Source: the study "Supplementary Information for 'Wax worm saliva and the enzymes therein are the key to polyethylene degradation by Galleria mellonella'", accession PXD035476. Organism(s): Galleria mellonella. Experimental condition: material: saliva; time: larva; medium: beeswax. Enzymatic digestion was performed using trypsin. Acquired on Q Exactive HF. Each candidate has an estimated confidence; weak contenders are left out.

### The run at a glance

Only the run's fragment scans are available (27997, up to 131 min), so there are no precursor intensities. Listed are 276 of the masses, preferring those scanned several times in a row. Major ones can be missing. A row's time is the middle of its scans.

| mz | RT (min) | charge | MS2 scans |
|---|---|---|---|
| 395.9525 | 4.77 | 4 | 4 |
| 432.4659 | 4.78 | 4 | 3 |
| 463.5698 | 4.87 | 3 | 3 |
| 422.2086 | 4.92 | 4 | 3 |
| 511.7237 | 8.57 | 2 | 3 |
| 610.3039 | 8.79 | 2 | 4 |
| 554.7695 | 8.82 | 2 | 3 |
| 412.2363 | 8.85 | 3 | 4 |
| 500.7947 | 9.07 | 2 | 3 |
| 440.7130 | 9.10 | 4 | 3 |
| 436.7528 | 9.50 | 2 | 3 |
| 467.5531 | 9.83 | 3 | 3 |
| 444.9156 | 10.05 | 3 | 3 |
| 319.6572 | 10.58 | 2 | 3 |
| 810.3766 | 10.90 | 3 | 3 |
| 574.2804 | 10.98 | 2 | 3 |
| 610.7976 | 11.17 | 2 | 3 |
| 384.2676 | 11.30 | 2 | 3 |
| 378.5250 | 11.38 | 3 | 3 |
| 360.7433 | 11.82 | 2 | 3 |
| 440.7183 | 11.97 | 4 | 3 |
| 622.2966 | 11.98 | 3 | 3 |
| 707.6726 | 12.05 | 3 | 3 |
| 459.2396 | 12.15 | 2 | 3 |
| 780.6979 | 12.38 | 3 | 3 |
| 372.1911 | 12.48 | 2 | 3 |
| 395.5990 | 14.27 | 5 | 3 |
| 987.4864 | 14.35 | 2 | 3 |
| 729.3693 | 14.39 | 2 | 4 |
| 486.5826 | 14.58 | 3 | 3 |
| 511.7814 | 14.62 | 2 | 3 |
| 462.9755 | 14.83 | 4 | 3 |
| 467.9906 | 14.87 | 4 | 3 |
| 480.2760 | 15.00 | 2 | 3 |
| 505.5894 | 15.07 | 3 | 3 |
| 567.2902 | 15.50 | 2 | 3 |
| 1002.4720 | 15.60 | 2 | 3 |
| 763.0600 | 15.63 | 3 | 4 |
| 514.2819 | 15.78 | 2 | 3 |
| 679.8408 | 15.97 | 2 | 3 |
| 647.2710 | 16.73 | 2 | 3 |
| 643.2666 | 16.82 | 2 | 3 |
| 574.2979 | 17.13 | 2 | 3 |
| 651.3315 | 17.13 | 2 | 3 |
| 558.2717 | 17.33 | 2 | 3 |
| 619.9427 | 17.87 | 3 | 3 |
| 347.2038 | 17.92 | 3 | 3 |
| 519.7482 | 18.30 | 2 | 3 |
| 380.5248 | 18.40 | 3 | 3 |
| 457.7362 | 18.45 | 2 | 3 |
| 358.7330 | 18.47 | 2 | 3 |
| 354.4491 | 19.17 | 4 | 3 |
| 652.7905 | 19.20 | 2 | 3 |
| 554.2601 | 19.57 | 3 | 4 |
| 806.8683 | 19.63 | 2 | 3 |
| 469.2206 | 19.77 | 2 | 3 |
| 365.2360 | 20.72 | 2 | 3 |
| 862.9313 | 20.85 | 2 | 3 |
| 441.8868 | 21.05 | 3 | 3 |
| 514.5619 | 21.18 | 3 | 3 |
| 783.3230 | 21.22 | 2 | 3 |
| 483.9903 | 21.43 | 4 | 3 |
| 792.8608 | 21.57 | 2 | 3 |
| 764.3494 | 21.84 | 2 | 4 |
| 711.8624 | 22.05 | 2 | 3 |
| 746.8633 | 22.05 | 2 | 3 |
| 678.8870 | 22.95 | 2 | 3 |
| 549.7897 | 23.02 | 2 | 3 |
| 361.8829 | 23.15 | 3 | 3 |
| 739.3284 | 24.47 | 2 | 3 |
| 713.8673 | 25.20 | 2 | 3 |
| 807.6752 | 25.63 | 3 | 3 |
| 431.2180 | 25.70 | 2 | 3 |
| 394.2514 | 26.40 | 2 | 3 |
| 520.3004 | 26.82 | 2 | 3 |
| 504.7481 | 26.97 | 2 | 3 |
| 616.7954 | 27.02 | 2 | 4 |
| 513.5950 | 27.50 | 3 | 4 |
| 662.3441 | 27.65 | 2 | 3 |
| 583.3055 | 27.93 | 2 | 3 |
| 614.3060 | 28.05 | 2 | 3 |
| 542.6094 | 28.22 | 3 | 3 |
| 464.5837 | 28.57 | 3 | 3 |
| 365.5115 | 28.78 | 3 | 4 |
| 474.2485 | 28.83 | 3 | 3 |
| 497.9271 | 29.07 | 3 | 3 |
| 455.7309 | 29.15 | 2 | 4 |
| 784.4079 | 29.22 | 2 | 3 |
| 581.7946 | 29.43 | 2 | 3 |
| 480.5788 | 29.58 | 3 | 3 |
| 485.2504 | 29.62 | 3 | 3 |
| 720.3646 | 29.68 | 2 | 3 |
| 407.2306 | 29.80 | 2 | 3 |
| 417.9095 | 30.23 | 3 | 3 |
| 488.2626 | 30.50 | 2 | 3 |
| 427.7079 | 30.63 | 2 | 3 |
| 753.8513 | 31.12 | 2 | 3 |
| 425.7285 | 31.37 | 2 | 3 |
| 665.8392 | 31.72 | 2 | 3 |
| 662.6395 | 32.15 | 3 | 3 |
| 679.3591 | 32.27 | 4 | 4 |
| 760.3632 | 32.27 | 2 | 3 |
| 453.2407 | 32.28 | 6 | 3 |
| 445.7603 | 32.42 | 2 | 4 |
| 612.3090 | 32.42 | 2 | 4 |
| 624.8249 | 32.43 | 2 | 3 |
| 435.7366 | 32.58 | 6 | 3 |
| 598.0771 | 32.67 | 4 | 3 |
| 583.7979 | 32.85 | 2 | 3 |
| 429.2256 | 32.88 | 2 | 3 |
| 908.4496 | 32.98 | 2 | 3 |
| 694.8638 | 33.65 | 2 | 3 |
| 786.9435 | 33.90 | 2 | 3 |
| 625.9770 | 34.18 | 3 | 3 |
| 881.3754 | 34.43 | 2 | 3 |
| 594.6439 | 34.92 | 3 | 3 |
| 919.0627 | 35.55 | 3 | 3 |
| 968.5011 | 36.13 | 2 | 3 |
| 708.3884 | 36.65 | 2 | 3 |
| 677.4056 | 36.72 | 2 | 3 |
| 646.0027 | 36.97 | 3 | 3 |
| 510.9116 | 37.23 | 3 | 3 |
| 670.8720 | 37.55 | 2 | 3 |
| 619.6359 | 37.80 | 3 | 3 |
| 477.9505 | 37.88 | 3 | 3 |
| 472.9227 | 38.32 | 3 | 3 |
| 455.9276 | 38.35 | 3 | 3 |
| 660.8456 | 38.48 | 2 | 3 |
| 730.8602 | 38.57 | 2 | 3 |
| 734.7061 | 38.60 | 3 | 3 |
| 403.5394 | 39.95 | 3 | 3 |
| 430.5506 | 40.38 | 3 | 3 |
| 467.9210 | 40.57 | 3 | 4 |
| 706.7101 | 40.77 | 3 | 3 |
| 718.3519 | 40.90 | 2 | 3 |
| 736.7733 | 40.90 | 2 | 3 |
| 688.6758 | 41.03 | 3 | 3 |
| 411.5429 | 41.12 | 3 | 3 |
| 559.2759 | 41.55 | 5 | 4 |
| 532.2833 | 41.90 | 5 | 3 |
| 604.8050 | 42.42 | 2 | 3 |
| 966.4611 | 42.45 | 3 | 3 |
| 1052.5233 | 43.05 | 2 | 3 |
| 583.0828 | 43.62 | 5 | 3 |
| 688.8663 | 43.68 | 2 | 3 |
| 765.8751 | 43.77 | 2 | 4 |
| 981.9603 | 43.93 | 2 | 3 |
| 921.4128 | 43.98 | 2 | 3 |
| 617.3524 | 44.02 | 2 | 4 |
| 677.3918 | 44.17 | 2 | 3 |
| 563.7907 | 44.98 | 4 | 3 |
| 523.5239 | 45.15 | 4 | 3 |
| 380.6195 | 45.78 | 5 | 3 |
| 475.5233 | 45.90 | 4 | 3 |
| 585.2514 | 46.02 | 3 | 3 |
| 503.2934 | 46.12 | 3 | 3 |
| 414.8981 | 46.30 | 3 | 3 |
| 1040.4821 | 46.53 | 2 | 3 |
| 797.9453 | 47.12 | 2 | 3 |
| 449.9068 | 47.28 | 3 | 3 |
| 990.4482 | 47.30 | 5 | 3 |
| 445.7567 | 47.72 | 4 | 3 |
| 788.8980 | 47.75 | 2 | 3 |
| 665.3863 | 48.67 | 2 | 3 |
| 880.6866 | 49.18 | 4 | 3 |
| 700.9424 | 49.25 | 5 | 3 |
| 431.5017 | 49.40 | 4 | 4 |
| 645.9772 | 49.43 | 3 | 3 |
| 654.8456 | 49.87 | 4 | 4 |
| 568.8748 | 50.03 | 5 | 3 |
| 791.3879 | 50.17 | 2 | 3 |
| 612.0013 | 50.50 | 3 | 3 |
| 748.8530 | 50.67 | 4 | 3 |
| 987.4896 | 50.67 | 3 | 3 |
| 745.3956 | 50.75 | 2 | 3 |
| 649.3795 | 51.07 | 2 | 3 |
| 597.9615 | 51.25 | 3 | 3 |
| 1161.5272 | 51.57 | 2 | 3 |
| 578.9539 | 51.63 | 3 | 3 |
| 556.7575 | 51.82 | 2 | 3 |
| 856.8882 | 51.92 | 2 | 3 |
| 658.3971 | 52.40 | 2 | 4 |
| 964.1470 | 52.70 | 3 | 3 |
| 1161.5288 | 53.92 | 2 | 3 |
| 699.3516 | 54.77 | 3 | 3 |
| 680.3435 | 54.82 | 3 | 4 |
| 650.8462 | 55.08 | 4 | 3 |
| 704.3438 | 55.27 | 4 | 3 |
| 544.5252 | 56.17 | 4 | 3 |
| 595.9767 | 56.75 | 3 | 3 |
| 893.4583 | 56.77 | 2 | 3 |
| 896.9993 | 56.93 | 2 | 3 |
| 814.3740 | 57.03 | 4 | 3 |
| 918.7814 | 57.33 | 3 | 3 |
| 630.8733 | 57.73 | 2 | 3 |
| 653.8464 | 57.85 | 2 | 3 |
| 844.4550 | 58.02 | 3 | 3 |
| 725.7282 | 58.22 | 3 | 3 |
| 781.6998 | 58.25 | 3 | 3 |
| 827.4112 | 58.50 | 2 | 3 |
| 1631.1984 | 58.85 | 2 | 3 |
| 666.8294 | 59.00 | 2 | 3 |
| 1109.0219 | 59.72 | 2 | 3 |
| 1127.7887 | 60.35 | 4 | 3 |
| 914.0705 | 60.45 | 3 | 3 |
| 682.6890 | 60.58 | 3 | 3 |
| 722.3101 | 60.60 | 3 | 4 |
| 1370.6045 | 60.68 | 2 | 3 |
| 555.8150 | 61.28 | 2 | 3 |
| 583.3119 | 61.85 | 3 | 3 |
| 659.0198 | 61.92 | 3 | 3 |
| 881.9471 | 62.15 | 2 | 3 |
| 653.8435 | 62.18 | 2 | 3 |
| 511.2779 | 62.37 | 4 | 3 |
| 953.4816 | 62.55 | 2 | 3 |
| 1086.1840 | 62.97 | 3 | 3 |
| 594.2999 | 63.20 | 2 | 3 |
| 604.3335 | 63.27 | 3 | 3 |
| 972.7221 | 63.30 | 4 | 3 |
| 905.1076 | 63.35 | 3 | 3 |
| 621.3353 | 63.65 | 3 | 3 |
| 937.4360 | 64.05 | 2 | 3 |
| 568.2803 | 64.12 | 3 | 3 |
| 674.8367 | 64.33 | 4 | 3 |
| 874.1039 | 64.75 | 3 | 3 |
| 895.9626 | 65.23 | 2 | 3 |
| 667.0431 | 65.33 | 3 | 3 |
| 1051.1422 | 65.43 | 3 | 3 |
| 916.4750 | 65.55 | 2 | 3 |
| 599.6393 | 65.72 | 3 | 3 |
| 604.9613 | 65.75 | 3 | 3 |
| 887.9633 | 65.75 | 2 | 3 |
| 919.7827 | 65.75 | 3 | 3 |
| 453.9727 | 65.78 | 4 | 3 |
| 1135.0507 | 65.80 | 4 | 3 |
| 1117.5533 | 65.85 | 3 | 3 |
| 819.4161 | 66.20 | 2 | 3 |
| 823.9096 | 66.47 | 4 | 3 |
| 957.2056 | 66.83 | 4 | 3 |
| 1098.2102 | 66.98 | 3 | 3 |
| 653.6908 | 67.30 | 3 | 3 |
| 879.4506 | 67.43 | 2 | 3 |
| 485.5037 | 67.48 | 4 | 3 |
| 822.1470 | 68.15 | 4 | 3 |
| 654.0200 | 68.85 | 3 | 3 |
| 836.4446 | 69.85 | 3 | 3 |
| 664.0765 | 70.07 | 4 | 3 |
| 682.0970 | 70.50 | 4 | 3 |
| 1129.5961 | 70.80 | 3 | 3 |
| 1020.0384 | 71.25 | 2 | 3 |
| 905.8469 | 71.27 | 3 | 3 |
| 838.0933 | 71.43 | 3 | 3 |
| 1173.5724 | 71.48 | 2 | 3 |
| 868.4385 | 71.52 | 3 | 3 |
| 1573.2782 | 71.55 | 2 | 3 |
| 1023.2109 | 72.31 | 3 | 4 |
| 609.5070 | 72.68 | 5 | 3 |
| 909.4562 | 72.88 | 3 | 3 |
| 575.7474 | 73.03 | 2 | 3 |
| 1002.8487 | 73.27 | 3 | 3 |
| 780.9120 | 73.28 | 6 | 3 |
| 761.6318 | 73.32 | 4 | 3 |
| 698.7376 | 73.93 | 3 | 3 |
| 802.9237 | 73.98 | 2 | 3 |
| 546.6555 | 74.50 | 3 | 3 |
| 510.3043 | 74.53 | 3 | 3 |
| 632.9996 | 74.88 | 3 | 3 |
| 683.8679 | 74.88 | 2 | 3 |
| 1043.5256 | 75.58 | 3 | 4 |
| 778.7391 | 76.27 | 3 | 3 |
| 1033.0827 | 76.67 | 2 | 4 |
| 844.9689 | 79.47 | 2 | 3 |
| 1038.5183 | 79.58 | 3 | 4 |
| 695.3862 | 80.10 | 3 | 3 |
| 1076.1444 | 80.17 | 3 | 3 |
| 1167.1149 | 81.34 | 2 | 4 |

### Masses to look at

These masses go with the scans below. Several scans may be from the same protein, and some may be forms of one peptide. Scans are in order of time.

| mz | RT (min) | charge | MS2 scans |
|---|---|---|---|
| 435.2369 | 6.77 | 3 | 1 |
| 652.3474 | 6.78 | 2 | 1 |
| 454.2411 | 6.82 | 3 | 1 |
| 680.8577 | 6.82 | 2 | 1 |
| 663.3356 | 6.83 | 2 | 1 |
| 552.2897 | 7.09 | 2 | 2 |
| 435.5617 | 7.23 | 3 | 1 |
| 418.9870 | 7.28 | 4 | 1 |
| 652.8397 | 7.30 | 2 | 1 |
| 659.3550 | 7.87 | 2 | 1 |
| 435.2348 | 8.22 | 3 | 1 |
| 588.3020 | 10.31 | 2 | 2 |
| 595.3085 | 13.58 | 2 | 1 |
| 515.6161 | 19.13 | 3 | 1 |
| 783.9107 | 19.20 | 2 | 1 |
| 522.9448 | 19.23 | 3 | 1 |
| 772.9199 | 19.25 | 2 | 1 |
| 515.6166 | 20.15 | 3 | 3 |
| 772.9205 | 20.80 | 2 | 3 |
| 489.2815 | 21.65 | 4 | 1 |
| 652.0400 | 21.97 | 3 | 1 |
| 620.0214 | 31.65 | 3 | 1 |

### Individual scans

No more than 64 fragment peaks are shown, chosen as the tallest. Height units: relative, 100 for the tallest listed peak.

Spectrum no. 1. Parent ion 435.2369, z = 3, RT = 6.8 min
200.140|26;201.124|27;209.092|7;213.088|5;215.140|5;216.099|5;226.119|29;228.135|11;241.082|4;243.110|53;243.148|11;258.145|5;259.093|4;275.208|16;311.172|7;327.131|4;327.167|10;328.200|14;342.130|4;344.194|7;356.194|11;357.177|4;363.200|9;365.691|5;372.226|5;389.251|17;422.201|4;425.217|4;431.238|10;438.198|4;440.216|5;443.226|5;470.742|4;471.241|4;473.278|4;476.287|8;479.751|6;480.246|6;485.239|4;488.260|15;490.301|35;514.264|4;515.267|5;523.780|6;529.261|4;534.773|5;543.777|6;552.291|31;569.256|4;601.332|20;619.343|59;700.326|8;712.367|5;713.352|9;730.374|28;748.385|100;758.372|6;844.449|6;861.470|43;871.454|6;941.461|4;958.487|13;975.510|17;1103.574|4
Ion assignments:
- 200.14: int(NL-CO)
- 201.12: b2
- 216.10: int(TN)
- 228.14: int(NL)
- 241.08: int(EE-H2O)
- 243.11: int(GAN)
- 258.15: b3
- 259.09: int(EE)
- 275.21: y2
- 311.17: b4-H2O
- 344.19: int(TNK)
- 356.19: int(GANL)
- 357.18: int(NLE)
- 365.69: y6-H2O++
- 372.23: y3-NH3
- 389.25: y3
- 425.22: b5-H2O
- 431.24: y7++
- 443.23: b5
- 473.28: y4-NH3
- 479.75: y8-NH3++
- 488.26: y8++
- 490.30: y4
- 515.27: y9-NH3++
- 523.78: y9++
- 543.78: y10-NH3++
- 552.29: y10++
- 601.33: y5-H2O
- 619.34: y5
- 730.37: y6-H2O
- 748.39: y6
- 844.45: y7-NH3
- 861.47: y7
- 958.49: y8-NH3
- 975.51: y8
- 1103.57: y10
Likeliest peptide: TVGANLEETNKK (confidence 99%)
Source protein: Apolipophorin-3 (P80703)

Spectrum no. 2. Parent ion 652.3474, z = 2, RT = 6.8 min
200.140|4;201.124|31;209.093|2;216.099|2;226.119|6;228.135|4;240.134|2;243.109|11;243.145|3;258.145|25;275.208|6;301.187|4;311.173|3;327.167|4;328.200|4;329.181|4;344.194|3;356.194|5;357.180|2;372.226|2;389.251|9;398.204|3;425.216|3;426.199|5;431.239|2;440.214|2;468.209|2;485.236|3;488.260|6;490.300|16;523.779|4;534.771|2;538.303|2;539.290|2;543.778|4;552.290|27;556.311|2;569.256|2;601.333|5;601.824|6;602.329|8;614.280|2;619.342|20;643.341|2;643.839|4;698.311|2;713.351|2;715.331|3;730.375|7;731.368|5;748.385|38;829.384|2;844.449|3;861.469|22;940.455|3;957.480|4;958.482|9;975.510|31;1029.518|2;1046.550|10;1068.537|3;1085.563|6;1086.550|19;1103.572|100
The same neutral mass as scan 1, in a different charge state and at about the same time. Shared peaks include that scan's y6, y7, y7++, y8, y8++, y9++, y10 and y10++.
Ion assignments:
- 200.14: int(NL-CO)
- 201.12: b2
- 216.10: int(TN)
- 228.14: int(NL)
- 240.13: b3-H2O
- 243.11: int(GAN)
- 243.15: int(NK)
- 258.15: b3
- 275.21: y2
- 301.19: a4
- 311.17: b4-H2O
- 329.18: b4
- 344.19: int(TNK)
- 356.19: int(GANL)
- 357.18: int(NLE)
- 372.23: y3-NH3
- 389.25: y3
- 425.22: b5-H2O
- 426.20: b5-NH3
- 431.24: y7++
- 488.26: y8++
- 490.30: y4
- 523.78: y9++
- 538.30: b6-H2O
- 543.78: y10-NH3++
- 552.29: y10++
- 556.31: b6
- 601.33: y5-H2O
- 601.82: y11++
- 602.33: y11++ isotope
- 619.34: y5
- 643.34: precursor-H2O++
- 643.84: precursor-NH3++
- 730.38: y6-H2O
- 748.39: y6
- 844.45: y7-NH3
- 861.47: y7
- 958.48: y8-NH3
- 975.51: y8
- 1029.52: y9-NH3
- 1046.55: y9
- 1085.56: y10-H2O
- 1086.55: y10-NH3
- 1103.57: y10
Likeliest peptide: TVGANLEETNKK (confidence 99%)
Source protein: Apolipophorin-3 (P80703)

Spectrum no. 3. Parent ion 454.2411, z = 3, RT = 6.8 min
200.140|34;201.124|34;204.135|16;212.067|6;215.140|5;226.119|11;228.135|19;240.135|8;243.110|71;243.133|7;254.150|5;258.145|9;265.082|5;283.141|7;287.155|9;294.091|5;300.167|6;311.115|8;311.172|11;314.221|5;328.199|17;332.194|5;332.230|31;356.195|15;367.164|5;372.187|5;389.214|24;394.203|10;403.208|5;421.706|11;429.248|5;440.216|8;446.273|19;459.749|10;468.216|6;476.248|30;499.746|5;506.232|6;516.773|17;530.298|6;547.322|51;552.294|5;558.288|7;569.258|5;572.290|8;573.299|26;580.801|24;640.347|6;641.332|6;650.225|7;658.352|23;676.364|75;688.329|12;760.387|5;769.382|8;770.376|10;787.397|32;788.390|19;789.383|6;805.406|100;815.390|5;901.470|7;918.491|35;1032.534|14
Ion assignments:
- 200.14: int(NL-CO)
- 201.12: b2
- 204.14: y1
- 215.14: int(LE-CO)
- 228.14: int(NL)
- 240.14: b3-H2O
- 243.11: int(GAN)
- 243.13: int(LE)
- 258.15: b3
- 311.17: b4-H2O
- 314.22: y2-H2O
- 332.23: y2
- 356.20: int(GANL)
- 394.20: y6-H2O++
- 403.21: y6++
- 429.25: y3-NH3
- 446.27: y3
- 459.75: y7++
- 516.77: y8++
- 530.30: y4-NH3
- 547.32: y4
- 552.29: y9++
- 572.29: y10-NH3++
- 580.80: y10++
- 658.35: y5-H2O
- 676.36: y5
- 787.40: y6-H2O
- 805.41: y6
- 901.47: y7-NH3
- 918.49: y7
- 1032.53: y8
Likeliest peptide: TVGANLEETNKK(+57.02) (confidence 40%); or TVGANLEETNK(+57.02)K (confidence 35%)
The site of the modification is ambiguous.
Source protein: Apolipophorin-3 (P80703), if the peptide is right

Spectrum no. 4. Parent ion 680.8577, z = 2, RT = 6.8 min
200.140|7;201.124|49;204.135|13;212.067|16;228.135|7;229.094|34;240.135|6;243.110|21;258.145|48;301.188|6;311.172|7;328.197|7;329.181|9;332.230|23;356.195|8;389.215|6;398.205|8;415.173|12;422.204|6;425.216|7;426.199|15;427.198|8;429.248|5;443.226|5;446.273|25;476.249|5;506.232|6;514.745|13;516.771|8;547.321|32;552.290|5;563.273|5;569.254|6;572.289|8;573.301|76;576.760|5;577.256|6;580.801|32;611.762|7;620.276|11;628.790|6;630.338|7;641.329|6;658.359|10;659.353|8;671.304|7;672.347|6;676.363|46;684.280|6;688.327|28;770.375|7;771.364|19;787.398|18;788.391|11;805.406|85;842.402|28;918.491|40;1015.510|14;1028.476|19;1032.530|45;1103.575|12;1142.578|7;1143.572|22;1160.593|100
Ion assignments:
- 200.14: int(NL-CO)
- 201.12: b2
- 204.14: y1
- 228.14: int(NL)
- 240.14: b3-H2O
- 243.11: int(GAN)
- 258.15: b3
- 301.19: a4
- 311.17: b4-H2O
- 329.18: b4
- 332.23: y2
- 356.20: int(GANL)
- 425.22: b5-H2O
- 426.20: b5-NH3
- 429.25: y3-NH3
- 443.23: b5
- 446.27: y3
- 516.77: y8++
- 547.32: y4
- 552.29: y9++
- 572.29: y10-NH3++
- 580.80: y10++
- 630.34: y11++
- 658.36: y5-H2O
- 672.35: precursor-NH3++
- 676.36: y5
- 787.40: y6-H2O
- 805.41: y6
- 918.49: y7
- 1015.51: y8-NH3
- 1032.53: y8
- 1103.58: y9
- 1142.58: y10-H2O
- 1143.57: y10-NH3
- 1160.59: y10
Likeliest peptide: TVGANLEETNKK(+57.02) (confidence 40%); or TVGANLEETNK(+57.02)K (confidence 35%)
The site of the modification is ambiguous.
Source protein: Apolipophorin-3 (P80703), if the peptide is right

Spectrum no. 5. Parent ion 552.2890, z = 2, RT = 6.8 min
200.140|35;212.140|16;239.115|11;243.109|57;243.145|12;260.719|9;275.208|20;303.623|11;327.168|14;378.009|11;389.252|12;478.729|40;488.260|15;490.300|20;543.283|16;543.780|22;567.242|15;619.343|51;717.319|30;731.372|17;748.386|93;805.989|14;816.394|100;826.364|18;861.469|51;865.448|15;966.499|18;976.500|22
Relative to scan 2, this peptide measures about 200.12 Da lighter. Recurring here: that scan's y2, y3, y4, y5, y6, y7 and y8++.
Ion assignments:
- 243.11: b3
- 243.15: int(NK)
- 275.21: y2
- 389.25: y3
- 488.26: y8++
- 490.30: y4
- 543.28: precursor-H2O++
- 543.78: precursor-NH3++
- 619.34: y5
- 748.39: y6
- 861.47: y7
Likeliest peptide: GANLEETNKK (confidence 99%)
Source protein: Apolipophorin-3 (P80703)

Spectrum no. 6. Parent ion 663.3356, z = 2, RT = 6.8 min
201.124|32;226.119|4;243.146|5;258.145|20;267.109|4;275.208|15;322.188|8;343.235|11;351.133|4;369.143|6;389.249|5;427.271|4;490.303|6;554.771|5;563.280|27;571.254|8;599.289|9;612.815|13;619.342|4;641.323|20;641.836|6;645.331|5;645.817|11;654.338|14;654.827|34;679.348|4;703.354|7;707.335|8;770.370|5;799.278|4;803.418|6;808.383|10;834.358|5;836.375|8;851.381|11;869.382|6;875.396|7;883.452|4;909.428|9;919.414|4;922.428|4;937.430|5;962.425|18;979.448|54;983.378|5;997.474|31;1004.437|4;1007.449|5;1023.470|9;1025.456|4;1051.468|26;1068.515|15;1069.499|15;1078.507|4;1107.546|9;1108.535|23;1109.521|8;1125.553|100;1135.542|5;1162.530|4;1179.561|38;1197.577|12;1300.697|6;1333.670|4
Relative to scan 1, this peptide measures about 21.97 Da heavier. Shared peaks include scan 1's b2, b3, y2, y3, y4 and y5. Shifted by that mass, divided by the ion's charge: scan 1's y6 to 770.37, y7 to 883.45, y10 to 1125.55, y10++ to 563.28.
Ion assignments:
- 201.12: b2
- 243.15: int(NK)
- 258.15: b3
- 275.21: y2
- 389.25: y3
- 490.30: y4
- 554.77: y10-NH3++
- 563.28: y10++
- 612.82: y11++
- 619.34: y5
- 654.34: precursor-H2O++
- 654.83: precursor-NH3++
- 707.34: b7
- 770.37: y6
- 808.38: a8
- 836.38: b8
- 883.45: y7
- 909.43: a9
- 919.41: b9-H2O
- 937.43: b9
- 1023.47: a10
- 1051.47: b10
- 1107.55: y10-H2O
- 1108.54: y10-NH3
- 1125.55: y10
- 1162.53: b11-NH3
- 1179.56: b11
Likeliest peptide: TVGANLEETNKK, carrying a sodium ion in place of a proton (+21.982 Da) at an undetermined site (confidence 90%)
Source protein: Apolipophorin-3 (P80703)

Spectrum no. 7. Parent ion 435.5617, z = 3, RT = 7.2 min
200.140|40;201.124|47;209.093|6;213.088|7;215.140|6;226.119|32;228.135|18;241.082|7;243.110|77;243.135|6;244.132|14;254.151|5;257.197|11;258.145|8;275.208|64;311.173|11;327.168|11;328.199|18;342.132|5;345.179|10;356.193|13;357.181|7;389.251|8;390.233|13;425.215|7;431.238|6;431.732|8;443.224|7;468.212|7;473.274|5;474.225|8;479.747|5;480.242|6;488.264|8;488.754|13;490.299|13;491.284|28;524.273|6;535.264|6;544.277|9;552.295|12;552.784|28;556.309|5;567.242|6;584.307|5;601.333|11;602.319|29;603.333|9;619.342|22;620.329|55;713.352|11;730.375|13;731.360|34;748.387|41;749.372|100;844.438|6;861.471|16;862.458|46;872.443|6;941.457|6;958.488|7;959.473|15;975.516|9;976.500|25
Compared with scan 1, this peptide measures about 0.97 Da heavier. Recurring here: scan 1's b2, b3, b5 and y2. Shifted by that mass: that scan's y3 to 390.23, y4 to 491.28, y5 to 620.33, y6 to 749.37, y7 to 862.46.
Ion assignments:
- 200.14: int(NL-CO)
- 201.12: b2
- 215.14: int(LE-CO)
- 228.14: int(NL)
- 243.11: int(GAN)
- 243.14: int(LE)
- 244.13: int(N(+0.98)K)
- 257.20: y2-H2O
- 258.15: b3
- 275.21: y2
- 311.17: b4-H2O
- 327.17: int(TN(+0.98)K-H2O)
- 345.18: int(TN(+0.98)K)
- 356.19: int(GANL)
- 357.18: int(NLE)
- 390.23: y3
- 425.22: b5-H2O
- 431.73: y7++
- 443.22: b5
- 473.27: y4-H2O
- 474.23: int(ETN(+0.98)K)
- 479.75: y8-H2O++
- 480.24: y8-NH3++
- 488.75: y8++
- 491.28: y4
- 524.27: y9++
- 544.28: y10-NH3++
- 552.78: y10++
- 556.31: b6
- 602.32: y11++
- 620.33: y5
- 731.36: y6-H2O
- 749.37: y6
- 844.44: y7-H2O
- 862.46: y7
- 958.49: y8-H2O
- 959.47: y8-NH3
- 976.50: y8
Likeliest peptide: TVGANLEETN(+0.98)KK (confidence 75%); or TVGAN(+0.98)LEETNKK (confidence 10%)
The site of the modification is ambiguous.
Source protein: Apolipophorin-3 (P80703)

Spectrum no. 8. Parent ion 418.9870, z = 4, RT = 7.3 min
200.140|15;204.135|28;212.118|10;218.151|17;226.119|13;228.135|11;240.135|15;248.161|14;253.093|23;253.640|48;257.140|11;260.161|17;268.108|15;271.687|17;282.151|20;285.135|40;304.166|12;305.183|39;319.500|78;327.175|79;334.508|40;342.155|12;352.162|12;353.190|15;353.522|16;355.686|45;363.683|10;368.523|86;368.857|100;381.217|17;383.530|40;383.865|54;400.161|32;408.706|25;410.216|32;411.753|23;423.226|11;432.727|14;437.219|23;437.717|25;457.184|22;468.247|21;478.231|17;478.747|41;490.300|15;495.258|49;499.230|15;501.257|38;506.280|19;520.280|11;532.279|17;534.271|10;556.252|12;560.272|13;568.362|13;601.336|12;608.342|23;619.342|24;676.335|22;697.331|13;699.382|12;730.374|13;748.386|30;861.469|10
Ion assignments:
- 490.30: y4
- 601.34: y5-H2O
- 619.34: y5
- 730.37: y6-H2O
- 748.39: y6
- 861.47: y7
Likeliest peptide: (+57.02)-LAKTVGANLEETNKK (confidence 25%); or LAK(+57.02)TVGANLEETNKK (confidence 15%)
The site of the modification is ambiguous.
Source protein: Apolipophorin-3 (P80703), if the peptide is right

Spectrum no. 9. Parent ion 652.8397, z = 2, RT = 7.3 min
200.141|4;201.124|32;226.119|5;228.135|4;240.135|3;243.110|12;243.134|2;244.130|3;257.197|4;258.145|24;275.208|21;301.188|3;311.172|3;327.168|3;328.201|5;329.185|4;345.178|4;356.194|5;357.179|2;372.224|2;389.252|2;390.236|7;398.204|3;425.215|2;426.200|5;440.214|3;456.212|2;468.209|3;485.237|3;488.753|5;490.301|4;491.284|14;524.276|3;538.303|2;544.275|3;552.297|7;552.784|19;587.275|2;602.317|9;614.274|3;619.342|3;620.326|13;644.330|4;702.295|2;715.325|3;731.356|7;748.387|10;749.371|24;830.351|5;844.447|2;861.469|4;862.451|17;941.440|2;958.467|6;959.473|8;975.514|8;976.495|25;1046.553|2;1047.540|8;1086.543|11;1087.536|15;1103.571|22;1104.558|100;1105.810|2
Against scan 1, the neutral mass is about 0.98 Da heavier. Shared peaks include scan 1's b2, b3 and y2. Shifted by that mass: that scan's y3 to 390.24, y4 to 491.28, y5 to 620.33, y6 to 749.37, y7 to 862.45.
Ion assignments:
- 200.14: int(NL-CO)
- 201.12: b2
- 228.14: int(NL)
- 240.14: b3-H2O
- 243.11: int(GAN)
- 243.13: int(LE)
- 244.13: int(N(+0.98)K)
- 257.20: y2-H2O
- 258.15: b3
- 275.21: y2
- 301.19: a4
- 311.17: b4-H2O
- 327.17: int(TN(+0.98)K-H2O)
- 329.19: b4
- 345.18: int(TN(+0.98)K)
- 356.19: int(GANL)
- 357.18: int(NLE)
- 372.22: y3-H2O
- 390.24: y3
- 425.22: b5-H2O
- 426.20: b5-NH3
- 488.75: y8++
- 491.28: y4
- 524.28: y9++
- 538.30: b6-H2O
- 544.28: y10-NH3++
- 552.78: y10++
- 602.32: y11++
- 620.33: y5
- 644.33: precursor-NH3++
- 731.36: y6-H2O
- 749.37: y6
- 844.45: y7-H2O
- 862.45: y7
- 959.47: y8-NH3
- 976.50: y8
- 1047.54: y9
- 1086.54: y10-H2O
- 1087.54: y10-NH3
- 1104.56: y10
Likeliest peptide: TVGANLEETN(+0.98)KK (confidence 98%)
Source protein: Apolipophorin-3 (P80703)

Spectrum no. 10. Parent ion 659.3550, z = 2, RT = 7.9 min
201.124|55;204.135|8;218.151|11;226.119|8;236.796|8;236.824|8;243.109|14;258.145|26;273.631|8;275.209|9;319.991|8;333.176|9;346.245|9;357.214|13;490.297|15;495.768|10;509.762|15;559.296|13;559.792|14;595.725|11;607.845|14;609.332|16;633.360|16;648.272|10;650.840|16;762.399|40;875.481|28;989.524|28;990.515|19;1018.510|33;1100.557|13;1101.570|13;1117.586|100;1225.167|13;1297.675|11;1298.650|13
Against scan 1, the neutral mass is about 14.01 Da heavier. Recurring here: that scan's b2, b3, y2 and y4. Shifted by that mass: that scan's y5 to 633.36, y6 to 762.40, y7 to 875.48, y8 to 989.52, y10 to 1117.59.
Ion assignments:
- 201.12: b2
- 243.11: int(GAN)
- 258.15: b3
- 275.21: y2
- 490.30: y4
- 559.30: y10++
- 559.79: y10++ isotope
- 633.36: y5
- 650.84: precursor-NH3++
- 762.40: y6
- 875.48: y7
- 989.52: y8
- 1100.56: y10-NH3
- 1117.59: y10
Likeliest peptide: TVGANLEE(+14.02)TNKK (confidence 85%)
Source protein: Apolipophorin-3 (P80703)

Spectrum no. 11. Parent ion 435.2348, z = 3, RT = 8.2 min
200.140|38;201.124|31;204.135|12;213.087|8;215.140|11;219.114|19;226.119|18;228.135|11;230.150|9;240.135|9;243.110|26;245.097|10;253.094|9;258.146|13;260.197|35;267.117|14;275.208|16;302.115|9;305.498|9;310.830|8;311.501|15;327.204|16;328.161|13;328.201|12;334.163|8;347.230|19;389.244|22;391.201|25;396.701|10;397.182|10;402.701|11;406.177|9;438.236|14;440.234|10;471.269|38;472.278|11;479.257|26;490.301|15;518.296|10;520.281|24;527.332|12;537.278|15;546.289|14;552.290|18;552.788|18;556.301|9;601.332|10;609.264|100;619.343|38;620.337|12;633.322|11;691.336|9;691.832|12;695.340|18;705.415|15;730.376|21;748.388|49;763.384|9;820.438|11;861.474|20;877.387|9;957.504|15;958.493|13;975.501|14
Same neutral mass as scan 2, at another charge. Recurring here: scan 2's b3, y2, y4, y5, y6, y7, y8 and y10++.
Ion assignments:
- 201.12: b2
- 228.14: int(VGA)
- 230.15: a3
- 240.14: b3-H2O
- 243.11: int(GAN)
- 258.15: b3
- 275.21: y2
- 479.26: y8-H2O++
- 490.30: y4
- 552.29: y10++
- 552.79: y10++ isotope
- 601.33: y5-H2O
- 619.34: y5
- 730.38: y6-H2O
- 748.39: y6
- 861.47: y7
- 957.50: y8-H2O
- 958.49: y8-NH3
- 975.50: y8
Likeliest peptide: TVGANLEETNKK (confidence 99%)
Source protein: Apolipophorin-3 (P80703)

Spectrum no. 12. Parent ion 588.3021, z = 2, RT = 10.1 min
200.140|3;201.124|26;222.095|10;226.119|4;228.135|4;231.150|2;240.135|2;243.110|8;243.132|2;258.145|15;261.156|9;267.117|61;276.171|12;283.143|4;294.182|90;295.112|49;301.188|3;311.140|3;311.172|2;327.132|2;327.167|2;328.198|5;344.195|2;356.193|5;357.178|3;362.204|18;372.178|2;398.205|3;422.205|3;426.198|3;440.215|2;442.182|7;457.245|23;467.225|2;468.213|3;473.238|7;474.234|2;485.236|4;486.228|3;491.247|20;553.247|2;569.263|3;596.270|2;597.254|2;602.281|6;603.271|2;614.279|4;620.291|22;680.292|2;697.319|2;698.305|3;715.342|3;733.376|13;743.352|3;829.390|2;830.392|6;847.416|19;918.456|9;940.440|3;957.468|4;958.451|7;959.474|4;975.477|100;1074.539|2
Against scan 2, the neutral mass is about 128.09 Da lighter. Shared peaks include scan 2's b2 and b3. Moved by the same mass: scan 2's y3 to 261.16 (y2 here), y4 to 362.20 (y3 here), y5 to 491.25 (y4 here), y6 to 620.29 (y5 here), y7 to 733.38 (y6 here).
Ion assignments:
- 200.14: int(NL-CO)
- 201.12: b2
- 228.14: int(NL)
- 240.14: b3-H2O
- 243.11: int(GAN)
- 258.15: b3
- 261.16: y2
- 311.17: b4-H2O
- 344.20: y3-H2O
- 356.19: int(GANL)
- 357.18: int(NLE)
- 362.20: y3
- 372.18: int(LEE)
- 426.20: b5-NH3
- 473.24: y4-H2O
- 491.25: y4
- 602.28: y5-H2O
- 620.29: y5
- 733.38: y6
- 830.39: y7-NH3
- 847.42: y7
- 918.46: y8
- 957.47: y9-H2O
- 958.45: y9-NH3
- 975.48: y9
- 1074.54: y10
Likeliest peptide: TVGANLEETNK (confidence 99%)
Source protein: Apolipophorin-3 (P80703)

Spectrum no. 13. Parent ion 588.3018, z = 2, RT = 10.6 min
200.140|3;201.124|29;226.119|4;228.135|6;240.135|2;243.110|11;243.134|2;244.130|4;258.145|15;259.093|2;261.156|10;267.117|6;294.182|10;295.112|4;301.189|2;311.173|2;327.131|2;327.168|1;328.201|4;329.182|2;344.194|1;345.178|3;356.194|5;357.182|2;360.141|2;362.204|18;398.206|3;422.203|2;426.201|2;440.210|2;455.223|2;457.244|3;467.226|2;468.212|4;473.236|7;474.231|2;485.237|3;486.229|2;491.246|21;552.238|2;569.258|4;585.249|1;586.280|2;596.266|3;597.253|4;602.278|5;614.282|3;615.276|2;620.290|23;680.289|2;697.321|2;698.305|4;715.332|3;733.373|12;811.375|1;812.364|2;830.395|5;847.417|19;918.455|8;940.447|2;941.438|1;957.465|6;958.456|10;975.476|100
The same precursor as scan 12. Shared peaks include scan 12's y2, y3, y4, y5, y6, y7, y8 and y9.
Ion assignments:
- 200.14: int(NL-CO)
- 201.12: b2
- 228.14: int(NL)
- 240.14: b3-H2O
- 243.11: int(GAN)
- 243.13: int(LE)
- 244.13: y2-NH3
- 258.15: b3
- 259.09: int(EE)
- 261.16: y2
- 301.19: a4
- 311.17: b4-H2O
- 329.18: b4
- 344.19: y3-H2O
- 345.18: y3-NH3
- 356.19: int(GANL)
- 360.14: int(EET)
- 362.20: y3
- 426.20: b5-NH3
- 473.24: y4-H2O
- 491.25: y4
- 602.28: y5-H2O
- 620.29: y5
- 733.37: y6
- 830.40: y7-NH3
- 847.42: y7
- 918.46: y8
- 957.47: y9-H2O
- 958.46: y9-NH3
- 975.48: y9
Likeliest peptide: TVGANLEETNK (confidence 99%)
Source protein: Apolipophorin-3 (P80703)

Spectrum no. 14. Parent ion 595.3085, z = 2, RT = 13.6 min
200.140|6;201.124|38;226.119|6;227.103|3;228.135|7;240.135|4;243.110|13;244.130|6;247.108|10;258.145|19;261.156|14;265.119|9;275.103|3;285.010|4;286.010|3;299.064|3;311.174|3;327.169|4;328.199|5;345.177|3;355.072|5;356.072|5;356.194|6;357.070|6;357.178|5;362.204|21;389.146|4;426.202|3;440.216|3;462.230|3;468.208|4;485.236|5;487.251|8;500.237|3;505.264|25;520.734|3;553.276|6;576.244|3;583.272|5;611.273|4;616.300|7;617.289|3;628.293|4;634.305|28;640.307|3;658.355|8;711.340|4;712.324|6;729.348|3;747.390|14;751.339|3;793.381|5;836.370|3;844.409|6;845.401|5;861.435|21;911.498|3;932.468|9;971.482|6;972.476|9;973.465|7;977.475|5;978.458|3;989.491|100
Relative to scan 12, the neutral mass is about 14.01 Da heavier. Recurring here: scan 12's b2, b3, y2 and y3. Moved by the same mass: that scan's y4 to 505.26, y5 to 634.31, y6 to 747.39, y7 to 861.44, y8 to 932.47.
Ion assignments:
- 200.14: int(NL-CO)
- 201.12: b2
- 228.14: int(NL)
- 240.14: b3-H2O
- 243.11: int(GAN)
- 244.13: y2-NH3
- 258.15: b3
- 261.16: y2
- 311.17: b4-H2O
- 345.18: y3-NH3
- 356.19: int(GANL)
- 357.18: int(NLE)
- 362.20: y3
- 426.20: b5-NH3
- 487.25: y4-H2O
- 500.24: int(NLEE(+14.02))
- 505.26: y4
- 616.30: y5-H2O
- 634.31: y5
- 747.39: y6
- 844.41: y7-NH3
- 861.44: y7
- 932.47: y8
- 971.48: y9-H2O
- 989.49: y9
Likeliest peptide: TVGANLEE(+14.02)TNK (confidence 90%)
Source protein: Apolipophorin-3 (P80703)

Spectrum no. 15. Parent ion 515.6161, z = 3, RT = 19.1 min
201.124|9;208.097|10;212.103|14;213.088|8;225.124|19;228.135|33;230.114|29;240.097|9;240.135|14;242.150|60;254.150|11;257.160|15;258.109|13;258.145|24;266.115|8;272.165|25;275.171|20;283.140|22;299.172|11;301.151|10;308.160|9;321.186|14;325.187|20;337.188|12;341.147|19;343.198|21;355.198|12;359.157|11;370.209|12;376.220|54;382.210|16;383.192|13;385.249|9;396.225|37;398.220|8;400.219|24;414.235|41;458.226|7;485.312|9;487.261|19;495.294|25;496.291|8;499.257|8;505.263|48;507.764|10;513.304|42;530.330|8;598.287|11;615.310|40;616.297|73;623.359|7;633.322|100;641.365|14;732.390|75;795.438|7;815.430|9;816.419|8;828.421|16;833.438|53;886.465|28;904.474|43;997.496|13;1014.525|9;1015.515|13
Ion assignments:
- 201.12: int(TV)
- 212.10: int(QT-H2O)
- 225.12: b2-NH3
- 228.14: int(VQ)
- 230.11: int(QT)
- 240.10: int(QE-H2O)
- 242.15: b2
- 257.16: y2-H2O
- 258.11: int(QE)
- 258.15: y2-NH3
- 275.17: y2
- 283.14: int(QTA-H2O)
- 299.17: int(AVQ)
- 301.15: int(QTA)
- 308.16: y5-H2O++
- 325.19: b3-H2O
- 341.15: int(QET-H2O)
- 343.20: b3
- 359.16: int(QET)
- 370.21: int(AVQA)
- 376.22: y3
- 396.23: b4-H2O
- 400.22: int(QTAV)
- 414.24: b4
- 458.23: int(TVQE)
- 485.31: a5
- 495.29: b5-H2O
- 505.26: y4
- 507.76: y9-H2O++
- 513.30: b5
- 615.31: y5-H2O
- 616.30: y5-NH3
- 633.32: y5
- 641.37: b6
- 732.39: y6
- 795.44: b8-H2O
- 815.43: y7-H2O
- 816.42: y7-NH3
- 833.44: y7
- 886.47: y8-H2O
- 904.47: y8
- 1014.53: y9-H2O
- 1015.52: y9-NH3
Likeliest peptide: LQTAVQATVQETQK (confidence 99%)
Source protein: Apolipophorin-3 (P80703)

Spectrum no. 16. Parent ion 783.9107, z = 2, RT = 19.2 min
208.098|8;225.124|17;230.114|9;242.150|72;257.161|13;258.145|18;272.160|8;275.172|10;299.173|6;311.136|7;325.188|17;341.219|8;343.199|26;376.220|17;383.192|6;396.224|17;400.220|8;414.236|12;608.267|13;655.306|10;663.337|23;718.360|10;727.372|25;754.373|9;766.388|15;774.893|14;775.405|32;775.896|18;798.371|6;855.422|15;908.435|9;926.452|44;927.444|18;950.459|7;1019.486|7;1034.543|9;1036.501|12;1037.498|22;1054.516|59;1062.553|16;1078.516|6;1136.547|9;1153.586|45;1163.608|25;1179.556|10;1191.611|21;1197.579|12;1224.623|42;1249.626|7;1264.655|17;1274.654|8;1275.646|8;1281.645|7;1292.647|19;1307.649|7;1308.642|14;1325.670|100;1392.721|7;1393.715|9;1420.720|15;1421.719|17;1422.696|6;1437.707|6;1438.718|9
Relative to scan 15, the neutral mass is about 21.98 Da heavier. Shared peaks include scan 15's b2, b3, b4, y2 and y3. Shifted by that mass: that scan's y5 to 655.31, y6 to 754.37, y7 to 855.42, y8 to 926.45.
Ion assignments:
- 225.12: b2-NH3
- 230.11: int(QT)
- 242.15: b2
- 257.16: y2-H2O
- 258.15: y2-NH3
- 272.16: int(TAV)
- 275.17: y2
- 299.17: int(AVQ)
- 325.19: b3-H2O
- 343.20: b3
- 376.22: y3
- 396.22: b4-H2O
- 400.22: int(QTAV)
- 414.24: b4
- 655.31: y5
- 663.34: y12++
- 718.36: y13-H2O++
- 727.37: y13++
- 754.37: y6
- 775.41: precursor-NH3++
- 855.42: y7
- 926.45: y8
- 1036.50: y9-H2O
- 1037.50: y9-NH3
- 1054.52: y9
- 1153.59: y10
- 1163.61: a11
- 1191.61: b11
- 1224.62: y11
- 1264.66: a12
- 1292.65: b12
- 1307.65: y12-H2O
- 1308.64: y12-NH3
- 1325.67: y12
- 1392.72: a13
- 1393.72: a13 isotope
- 1420.72: b13
- 1421.72: b13 isotope
Likeliest peptide: LQTAVQATVQETQK plus a sodium ion in place of a proton (+21.982 Da), site not determined (confidence 90%)
Source protein: Apolipophorin-3 (P80703)

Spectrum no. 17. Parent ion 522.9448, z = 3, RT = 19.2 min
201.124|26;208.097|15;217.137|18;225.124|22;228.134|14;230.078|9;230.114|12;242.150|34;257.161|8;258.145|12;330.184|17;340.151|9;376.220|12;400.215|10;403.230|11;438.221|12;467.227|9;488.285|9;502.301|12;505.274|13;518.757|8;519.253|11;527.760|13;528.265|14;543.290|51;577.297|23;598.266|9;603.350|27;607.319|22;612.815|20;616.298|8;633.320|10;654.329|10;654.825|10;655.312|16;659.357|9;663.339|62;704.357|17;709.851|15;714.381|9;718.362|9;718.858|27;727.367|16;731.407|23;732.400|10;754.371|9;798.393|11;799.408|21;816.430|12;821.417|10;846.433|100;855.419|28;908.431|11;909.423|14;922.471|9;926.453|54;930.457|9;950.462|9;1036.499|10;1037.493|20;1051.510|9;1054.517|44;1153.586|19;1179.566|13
Same neutral mass as scan 16, at another charge and at about the same time. The peaks in common include scan 16's y5, y6, y7, y8, y9, y10, y12++ and y13++.
Ion assignments:
- 201.12: int(TV)
- 225.12: b2-NH3
- 228.13: int(VQ)
- 230.11: int(QT)
- 242.15: b2
- 257.16: y2-H2O
- 258.15: y2-NH3
- 376.22: y3
- 518.76: y9-H2O++
- 519.25: y9-NH3++
- 527.76: y9++
- 528.27: y9++ isotope
- 577.30: y10++
- 612.82: y11++
- 654.33: y12-H2O++
- 654.83: y12-NH3++
- 655.31: y5
- 663.34: y12++
- 718.36: y13-H2O++
- 718.86: y13-NH3++
- 727.37: y13++
- 754.37: y6
- 855.42: y7
- 909.42: y8-NH3
- 926.45: y8
- 1036.50: y9-H2O
- 1037.49: y9-NH3
- 1054.52: y9
- 1153.59: y10
Likeliest peptide: LQTAVQATVQETQK with a sodium ion in place of a proton (+21.982 Da) (unlocalised) (confidence 90%)
Source protein: Apolipophorin-3 (P80703)

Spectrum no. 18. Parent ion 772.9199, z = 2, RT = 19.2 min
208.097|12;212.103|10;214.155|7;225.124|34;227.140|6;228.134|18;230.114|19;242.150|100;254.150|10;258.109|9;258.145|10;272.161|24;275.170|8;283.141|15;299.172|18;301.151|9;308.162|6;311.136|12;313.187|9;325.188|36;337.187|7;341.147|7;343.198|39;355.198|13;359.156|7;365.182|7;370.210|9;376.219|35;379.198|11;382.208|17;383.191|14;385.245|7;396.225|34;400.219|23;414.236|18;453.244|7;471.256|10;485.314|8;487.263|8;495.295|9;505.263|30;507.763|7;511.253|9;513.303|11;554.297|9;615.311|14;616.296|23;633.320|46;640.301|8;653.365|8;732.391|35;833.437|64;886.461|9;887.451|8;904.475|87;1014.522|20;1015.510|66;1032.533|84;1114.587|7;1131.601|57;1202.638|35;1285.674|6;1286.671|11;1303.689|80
The same neutral mass as scan 15, in a different charge state and at about the same time. Recurring here: scan 15's b5, y2, y3, y4, y5, y6, y7 and y8.
Ion assignments:
- 212.10: int(QT-H2O)
- 214.16: a2
- 225.12: b2-NH3
- 228.13: int(VQ)
- 230.11: int(QT)
- 242.15: b2
- 254.15: int(TAV-H2O)
- 258.11: int(QE)
- 258.15: y2-NH3
- 272.16: int(TAV)
- 275.17: y2
- 283.14: int(QTA-H2O)
- 299.17: int(AVQ)
- 301.15: int(QTA)
- 325.19: b3-H2O
- 341.15: int(QET-H2O)
- 343.20: b3
- 359.16: int(QET)
- 370.21: int(AVQA)
- 376.22: y3
- 396.23: b4-H2O
- 400.22: int(QTAV)
- 414.24: b4
- 495.30: b5-H2O
- 505.26: y4
- 507.76: y9-H2O++
- 513.30: b5
- 615.31: y5-H2O
- 616.30: y5-NH3
- 633.32: y5
- 732.39: y6
- 833.44: y7
- 886.46: y8-H2O
- 887.45: y8-NH3
- 904.48: y8
- 1014.52: y9-H2O
- 1015.51: y9-NH3
- 1032.53: y9
- 1131.60: y10
- 1202.64: y11
- 1285.67: y12-H2O
- 1286.67: y12-NH3
- 1303.69: y12
Likeliest peptide: LQTAVQATVQETQK (confidence 99%)
Source protein: Apolipophorin-3 (P80703)

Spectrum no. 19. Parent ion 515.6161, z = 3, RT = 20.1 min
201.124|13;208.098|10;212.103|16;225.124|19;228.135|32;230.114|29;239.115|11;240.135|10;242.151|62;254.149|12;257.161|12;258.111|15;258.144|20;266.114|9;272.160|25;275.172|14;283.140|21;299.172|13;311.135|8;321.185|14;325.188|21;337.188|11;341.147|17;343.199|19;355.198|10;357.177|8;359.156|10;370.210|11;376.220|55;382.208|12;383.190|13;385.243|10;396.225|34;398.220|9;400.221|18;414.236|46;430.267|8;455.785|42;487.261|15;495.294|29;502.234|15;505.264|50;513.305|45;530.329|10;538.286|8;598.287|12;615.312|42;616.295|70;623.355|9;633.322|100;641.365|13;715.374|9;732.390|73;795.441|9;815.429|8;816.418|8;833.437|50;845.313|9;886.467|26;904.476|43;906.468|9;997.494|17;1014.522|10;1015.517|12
The same precursor as scan 15. The peaks in common include scan 15's b6, y2, y3, y4, y5, y6, y7 and y8.
Ion assignments:
- 201.12: int(TV)
- 212.10: int(QT-H2O)
- 225.12: b2-NH3
- 228.14: int(VQ)
- 230.11: int(QT)
- 242.15: b2
- 254.15: int(TAV-H2O)
- 257.16: y2-H2O
- 258.11: int(QE)
- 258.14: y2-NH3
- 272.16: int(TAV)
- 275.17: y2
- 299.17: int(AVQ)
- 325.19: b3-H2O
- 341.15: int(QET-H2O)
- 343.20: b3
- 357.18: int(VQE)
- 359.16: int(QET)
- 370.21: int(AVQA)
- 376.22: y3
- 396.23: b4-H2O
- 400.22: int(QTAV)
- 414.24: b4
- 495.29: b5-H2O
- 505.26: y4
- 513.31: b5
- 615.31: y5-H2O
- 616.30: y5-NH3
- 623.36: b6-H2O
- 633.32: y5
- 641.37: b6
- 732.39: y6
- 795.44: b8-H2O
- 815.43: y7-H2O
- 816.42: y7-NH3
- 833.44: y7
- 886.47: y8-H2O
- 904.48: y8
- 1014.52: y9-H2O
- 1015.52: y9-NH3
Likeliest peptide: LQTAVQATVQETQK (confidence 99%)
Source protein: Apolipophorin-3 (P80703)

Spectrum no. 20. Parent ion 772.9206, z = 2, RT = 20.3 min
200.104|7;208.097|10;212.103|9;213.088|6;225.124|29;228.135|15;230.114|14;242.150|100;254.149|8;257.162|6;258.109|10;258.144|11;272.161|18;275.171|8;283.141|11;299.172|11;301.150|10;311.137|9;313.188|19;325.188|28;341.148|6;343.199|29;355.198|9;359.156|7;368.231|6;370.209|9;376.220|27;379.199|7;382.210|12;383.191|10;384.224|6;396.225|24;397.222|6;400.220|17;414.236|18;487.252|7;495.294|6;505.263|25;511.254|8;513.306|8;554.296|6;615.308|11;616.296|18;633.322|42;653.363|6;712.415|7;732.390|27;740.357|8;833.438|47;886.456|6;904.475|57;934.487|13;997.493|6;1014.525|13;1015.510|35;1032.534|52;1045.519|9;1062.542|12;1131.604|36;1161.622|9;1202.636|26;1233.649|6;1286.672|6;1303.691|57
The same neutral mass as scan 15, at another charge. Recurring here: that scan's b5, y2, y3, y4, y5, y6, y7 and y8.
Ion assignments:
- 200.10: int(QA)
- 212.10: int(QT-H2O)
- 225.12: b2-NH3
- 228.14: int(VQ)
- 230.11: int(QT)
- 242.15: b2
- 254.15: int(TAV-H2O)
- 257.16: y2-H2O
- 258.11: int(QE)
- 258.14: y2-NH3
- 272.16: int(TAV)
- 275.17: y2
- 283.14: int(QTA-H2O)
- 299.17: int(AVQ)
- 301.15: int(QTA)
- 325.19: b3-H2O
- 341.15: int(QET-H2O)
- 343.20: b3
- 359.16: int(QET)
- 370.21: int(AVQA)
- 376.22: y3
- 396.23: b4-H2O
- 400.22: int(QTAV)
- 414.24: b4
- 487.25: y4-H2O
- 495.29: b5-H2O
- 505.26: y4
- 513.31: b5
- 615.31: y5-H2O
- 616.30: y5-NH3
- 633.32: y5
- 732.39: y6
- 833.44: y7
- 904.48: y8
- 1014.53: y9-H2O
- 1015.51: y9-NH3
- 1032.53: y9
- 1131.60: y10
- 1202.64: y11
- 1286.67: y12-NH3
- 1303.69: y12
Likeliest peptide: LQTAVQATVQETQK (confidence 99%)
Source protein: Apolipophorin-3 (P80703)

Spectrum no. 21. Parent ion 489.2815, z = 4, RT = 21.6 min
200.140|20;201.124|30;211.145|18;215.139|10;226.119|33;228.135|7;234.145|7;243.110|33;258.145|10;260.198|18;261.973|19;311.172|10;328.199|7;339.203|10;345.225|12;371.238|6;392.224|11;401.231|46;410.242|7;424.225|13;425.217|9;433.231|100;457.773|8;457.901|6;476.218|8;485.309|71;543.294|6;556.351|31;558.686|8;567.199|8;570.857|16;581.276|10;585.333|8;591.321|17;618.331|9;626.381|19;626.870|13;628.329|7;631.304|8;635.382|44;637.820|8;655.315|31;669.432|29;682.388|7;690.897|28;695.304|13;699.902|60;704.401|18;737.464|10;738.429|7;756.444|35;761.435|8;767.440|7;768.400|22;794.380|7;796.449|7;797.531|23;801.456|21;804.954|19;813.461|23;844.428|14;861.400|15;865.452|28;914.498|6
Relative to scan 1, this peptide measures about 650.41 Da heavier. Shared peaks include that scan's b2 and b3. Shifted by that mass, divided by the ion's charge: scan 1's y7++ to 756.44 (y13++ here), y8++ to 813.46 (y14++ here).
Ion assignments:
- 200.14: int(NL-CO)
- 201.12: b2
- 226.12: int(PQ)
- 228.14: int(NL)
- 243.11: int(GAN)
- 258.15: b3
- 260.20: y2
- 311.17: b4-H2O
- 339.20: int(PQI)
- 410.24: int(LAPQ)
- 425.22: b5-H2O
- 485.31: y4
- 556.35: y5
- 570.86: y10++
- 585.33: y16+++
- 626.38: y11-H2O++
- 626.87: y11-NH3++
- 635.38: y11++
- 669.43: y6
- 690.90: y12-H2O++
- 699.90: y12++
- 756.44: y13++
- 797.53: y7
- 804.95: y14-NH3++
- 813.46: y14++
Likeliest peptide: TVGANLEETNKKLAPQIK (confidence 99%)
Source protein: Apolipophorin-3 (P80703)

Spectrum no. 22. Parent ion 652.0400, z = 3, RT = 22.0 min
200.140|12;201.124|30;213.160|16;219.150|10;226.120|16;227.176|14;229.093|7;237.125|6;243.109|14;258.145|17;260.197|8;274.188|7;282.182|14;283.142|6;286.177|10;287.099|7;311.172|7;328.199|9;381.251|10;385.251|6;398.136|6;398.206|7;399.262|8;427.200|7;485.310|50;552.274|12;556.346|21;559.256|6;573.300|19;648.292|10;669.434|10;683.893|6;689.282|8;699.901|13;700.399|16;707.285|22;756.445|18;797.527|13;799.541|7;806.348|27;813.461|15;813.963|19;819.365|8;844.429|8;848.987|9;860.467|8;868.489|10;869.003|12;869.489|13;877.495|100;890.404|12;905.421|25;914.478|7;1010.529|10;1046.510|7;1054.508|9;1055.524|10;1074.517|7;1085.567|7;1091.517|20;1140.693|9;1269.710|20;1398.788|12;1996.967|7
Same neutral mass as scan 21, in a different charge state and at about the same time. Shared peaks include that scan's y2, y4, y5, y6, y7, y12++, y13++ and y14++.
Ion assignments:
- 201.12: b2
- 243.11: int(GAN)
- 258.15: b3
- 260.20: y2
- 282.18: int(LAP)
- 311.17: b4-H2O
- 399.26: y7++
- 485.31: y4
- 556.35: y5
- 669.43: y6
- 699.90: y12++
- 700.40: y12++ isotope
- 756.45: y13++
- 797.53: y7
- 813.46: y14++
- 813.96: y14++ isotope
- 848.99: y15++
- 868.49: y16-H2O++
- 877.50: y16++
- 1398.79: y12
Likeliest peptide: TVGANLEETNKKLAPQIK (confidence 99%)
Source protein: Apolipophorin-3 (P80703)

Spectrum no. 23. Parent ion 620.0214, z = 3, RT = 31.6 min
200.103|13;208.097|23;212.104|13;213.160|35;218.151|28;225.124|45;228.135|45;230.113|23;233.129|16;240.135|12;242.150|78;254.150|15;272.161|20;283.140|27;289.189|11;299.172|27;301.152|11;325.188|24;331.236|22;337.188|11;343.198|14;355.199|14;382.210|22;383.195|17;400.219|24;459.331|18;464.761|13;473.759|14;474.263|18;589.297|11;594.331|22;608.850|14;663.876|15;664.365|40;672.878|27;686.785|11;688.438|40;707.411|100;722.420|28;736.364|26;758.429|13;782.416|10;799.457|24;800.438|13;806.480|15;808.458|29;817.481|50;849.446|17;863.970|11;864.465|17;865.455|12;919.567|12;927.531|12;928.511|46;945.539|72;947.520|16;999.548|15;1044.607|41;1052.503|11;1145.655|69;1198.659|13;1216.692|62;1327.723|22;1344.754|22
Ion assignments:
- 200.10: int(QA)
- 212.10: int(QT-H2O)
- 218.15: y2
- 225.12: b2-NH3
- 228.14: int(VQ)
- 230.11: int(QT)
- 242.15: b2
- 254.15: int(TAV-H2O)
- 272.16: int(TAV)
- 283.14: int(QTA-H2O)
- 299.17: int(AVQ)
- 301.15: int(QTA)
- 325.19: b3-H2O
- 331.24: y3
- 343.20: b3
- 400.22: int(QTAV)
- 459.33: y4
- 464.76: y8-NH3++
- 608.85: y11++
- 663.88: y12-H2O++
- 664.37: y12-NH3++
- 672.88: y12++
- 688.44: y6
- 722.42: y13++
- 808.46: y15++
- 817.48: y7
- 863.97: y16-NH3++
- 864.47: y16-NH3++ isotope
- 927.53: y8-H2O
- 928.51: y8-NH3
- 945.54: y8
- 1044.61: y9
- 1145.66: y10
- 1216.69: y11
- 1327.72: y12-NH3
- 1344.75: y12
Likeliest peptide: LQTAVQATVQETQKLAK via the M+1 peak (confidence 99%)
Source protein: Apolipophorin-3 (P80703)

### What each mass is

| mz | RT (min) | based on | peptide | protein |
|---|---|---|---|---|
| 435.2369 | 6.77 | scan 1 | TVGANLEETNKK | Apolipophorin-3 (P80703) |
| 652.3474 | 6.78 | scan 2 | TVGANLEETNKK | Apolipophorin-3 (P80703) |
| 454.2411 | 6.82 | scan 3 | TVGANLEETNKK(+57.02) (only a guess) | Apolipophorin-3 (P80703), if the peptide is right |
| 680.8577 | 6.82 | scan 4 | TVGANLEETNKK(+57.02) (only a guess) | Apolipophorin-3 (P80703), if the peptide is right |
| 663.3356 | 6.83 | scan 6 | TVGANLEETNKK and a sodium ion in place of a proton (+21.982 Da), position not fixed by the fragments | Apolipophorin-3 (P80703) |
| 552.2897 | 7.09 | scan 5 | GANLEETNKK | Apolipophorin-3 (P80703) |
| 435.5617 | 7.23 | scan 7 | TVGANLEETN(+0.98)KK (site uncertain) | Apolipophorin-3 (P80703) |
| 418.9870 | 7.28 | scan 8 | (+57.02)-LAKTVGANLEETNKK (only a guess) | Apolipophorin-3 (P80703), if the peptide is right |
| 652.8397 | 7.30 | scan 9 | TVGANLEETN(+0.98)KK | Apolipophorin-3 (P80703) |
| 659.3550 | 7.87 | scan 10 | TVGANLEE(+14.02)TNKK | Apolipophorin-3 (P80703) |
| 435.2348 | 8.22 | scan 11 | TVGANLEETNKK | Apolipophorin-3 (P80703) |
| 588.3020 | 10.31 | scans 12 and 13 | TVGANLEETNK | Apolipophorin-3 (P80703) |
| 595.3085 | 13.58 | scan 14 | TVGANLEE(+14.02)TNK | Apolipophorin-3 (P80703) |
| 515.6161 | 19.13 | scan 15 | LQTAVQATVQETQK | Apolipophorin-3 (P80703) |
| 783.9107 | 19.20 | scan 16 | LQTAVQATVQETQK + a sodium ion in place of a proton (+21.982 Da) (site open) | Apolipophorin-3 (P80703) |
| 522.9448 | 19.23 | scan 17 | LQTAVQATVQETQK with a sodium ion in place of a proton (+21.982 Da) (unlocalised) | Apolipophorin-3 (P80703) |
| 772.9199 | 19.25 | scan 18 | LQTAVQATVQETQK | Apolipophorin-3 (P80703) |
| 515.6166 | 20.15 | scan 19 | LQTAVQATVQETQK | Apolipophorin-3 (P80703) |
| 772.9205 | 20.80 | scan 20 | LQTAVQATVQETQK | Apolipophorin-3 (P80703) |
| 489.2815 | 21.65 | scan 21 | TVGANLEETNKKLAPQIK | Apolipophorin-3 (P80703) |
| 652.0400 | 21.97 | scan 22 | TVGANLEETNKKLAPQIK | Apolipophorin-3 (P80703) |
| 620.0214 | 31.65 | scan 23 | LQTAVQATVQETQKLAK via the M+1 peak | Apolipophorin-3 (P80703) |

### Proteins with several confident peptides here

- Scans 1, 2, 5, 6, 7, 9, 10, 11, 12, 13, 14, 15, 16, 17, 18, 19, 20, 21, 22 and 23: 6 peptides of Apolipophorin-3 (P80703). These scans cover residues 128-162 of its 186 residues. Scans 3, 4 and 8 may belong here too.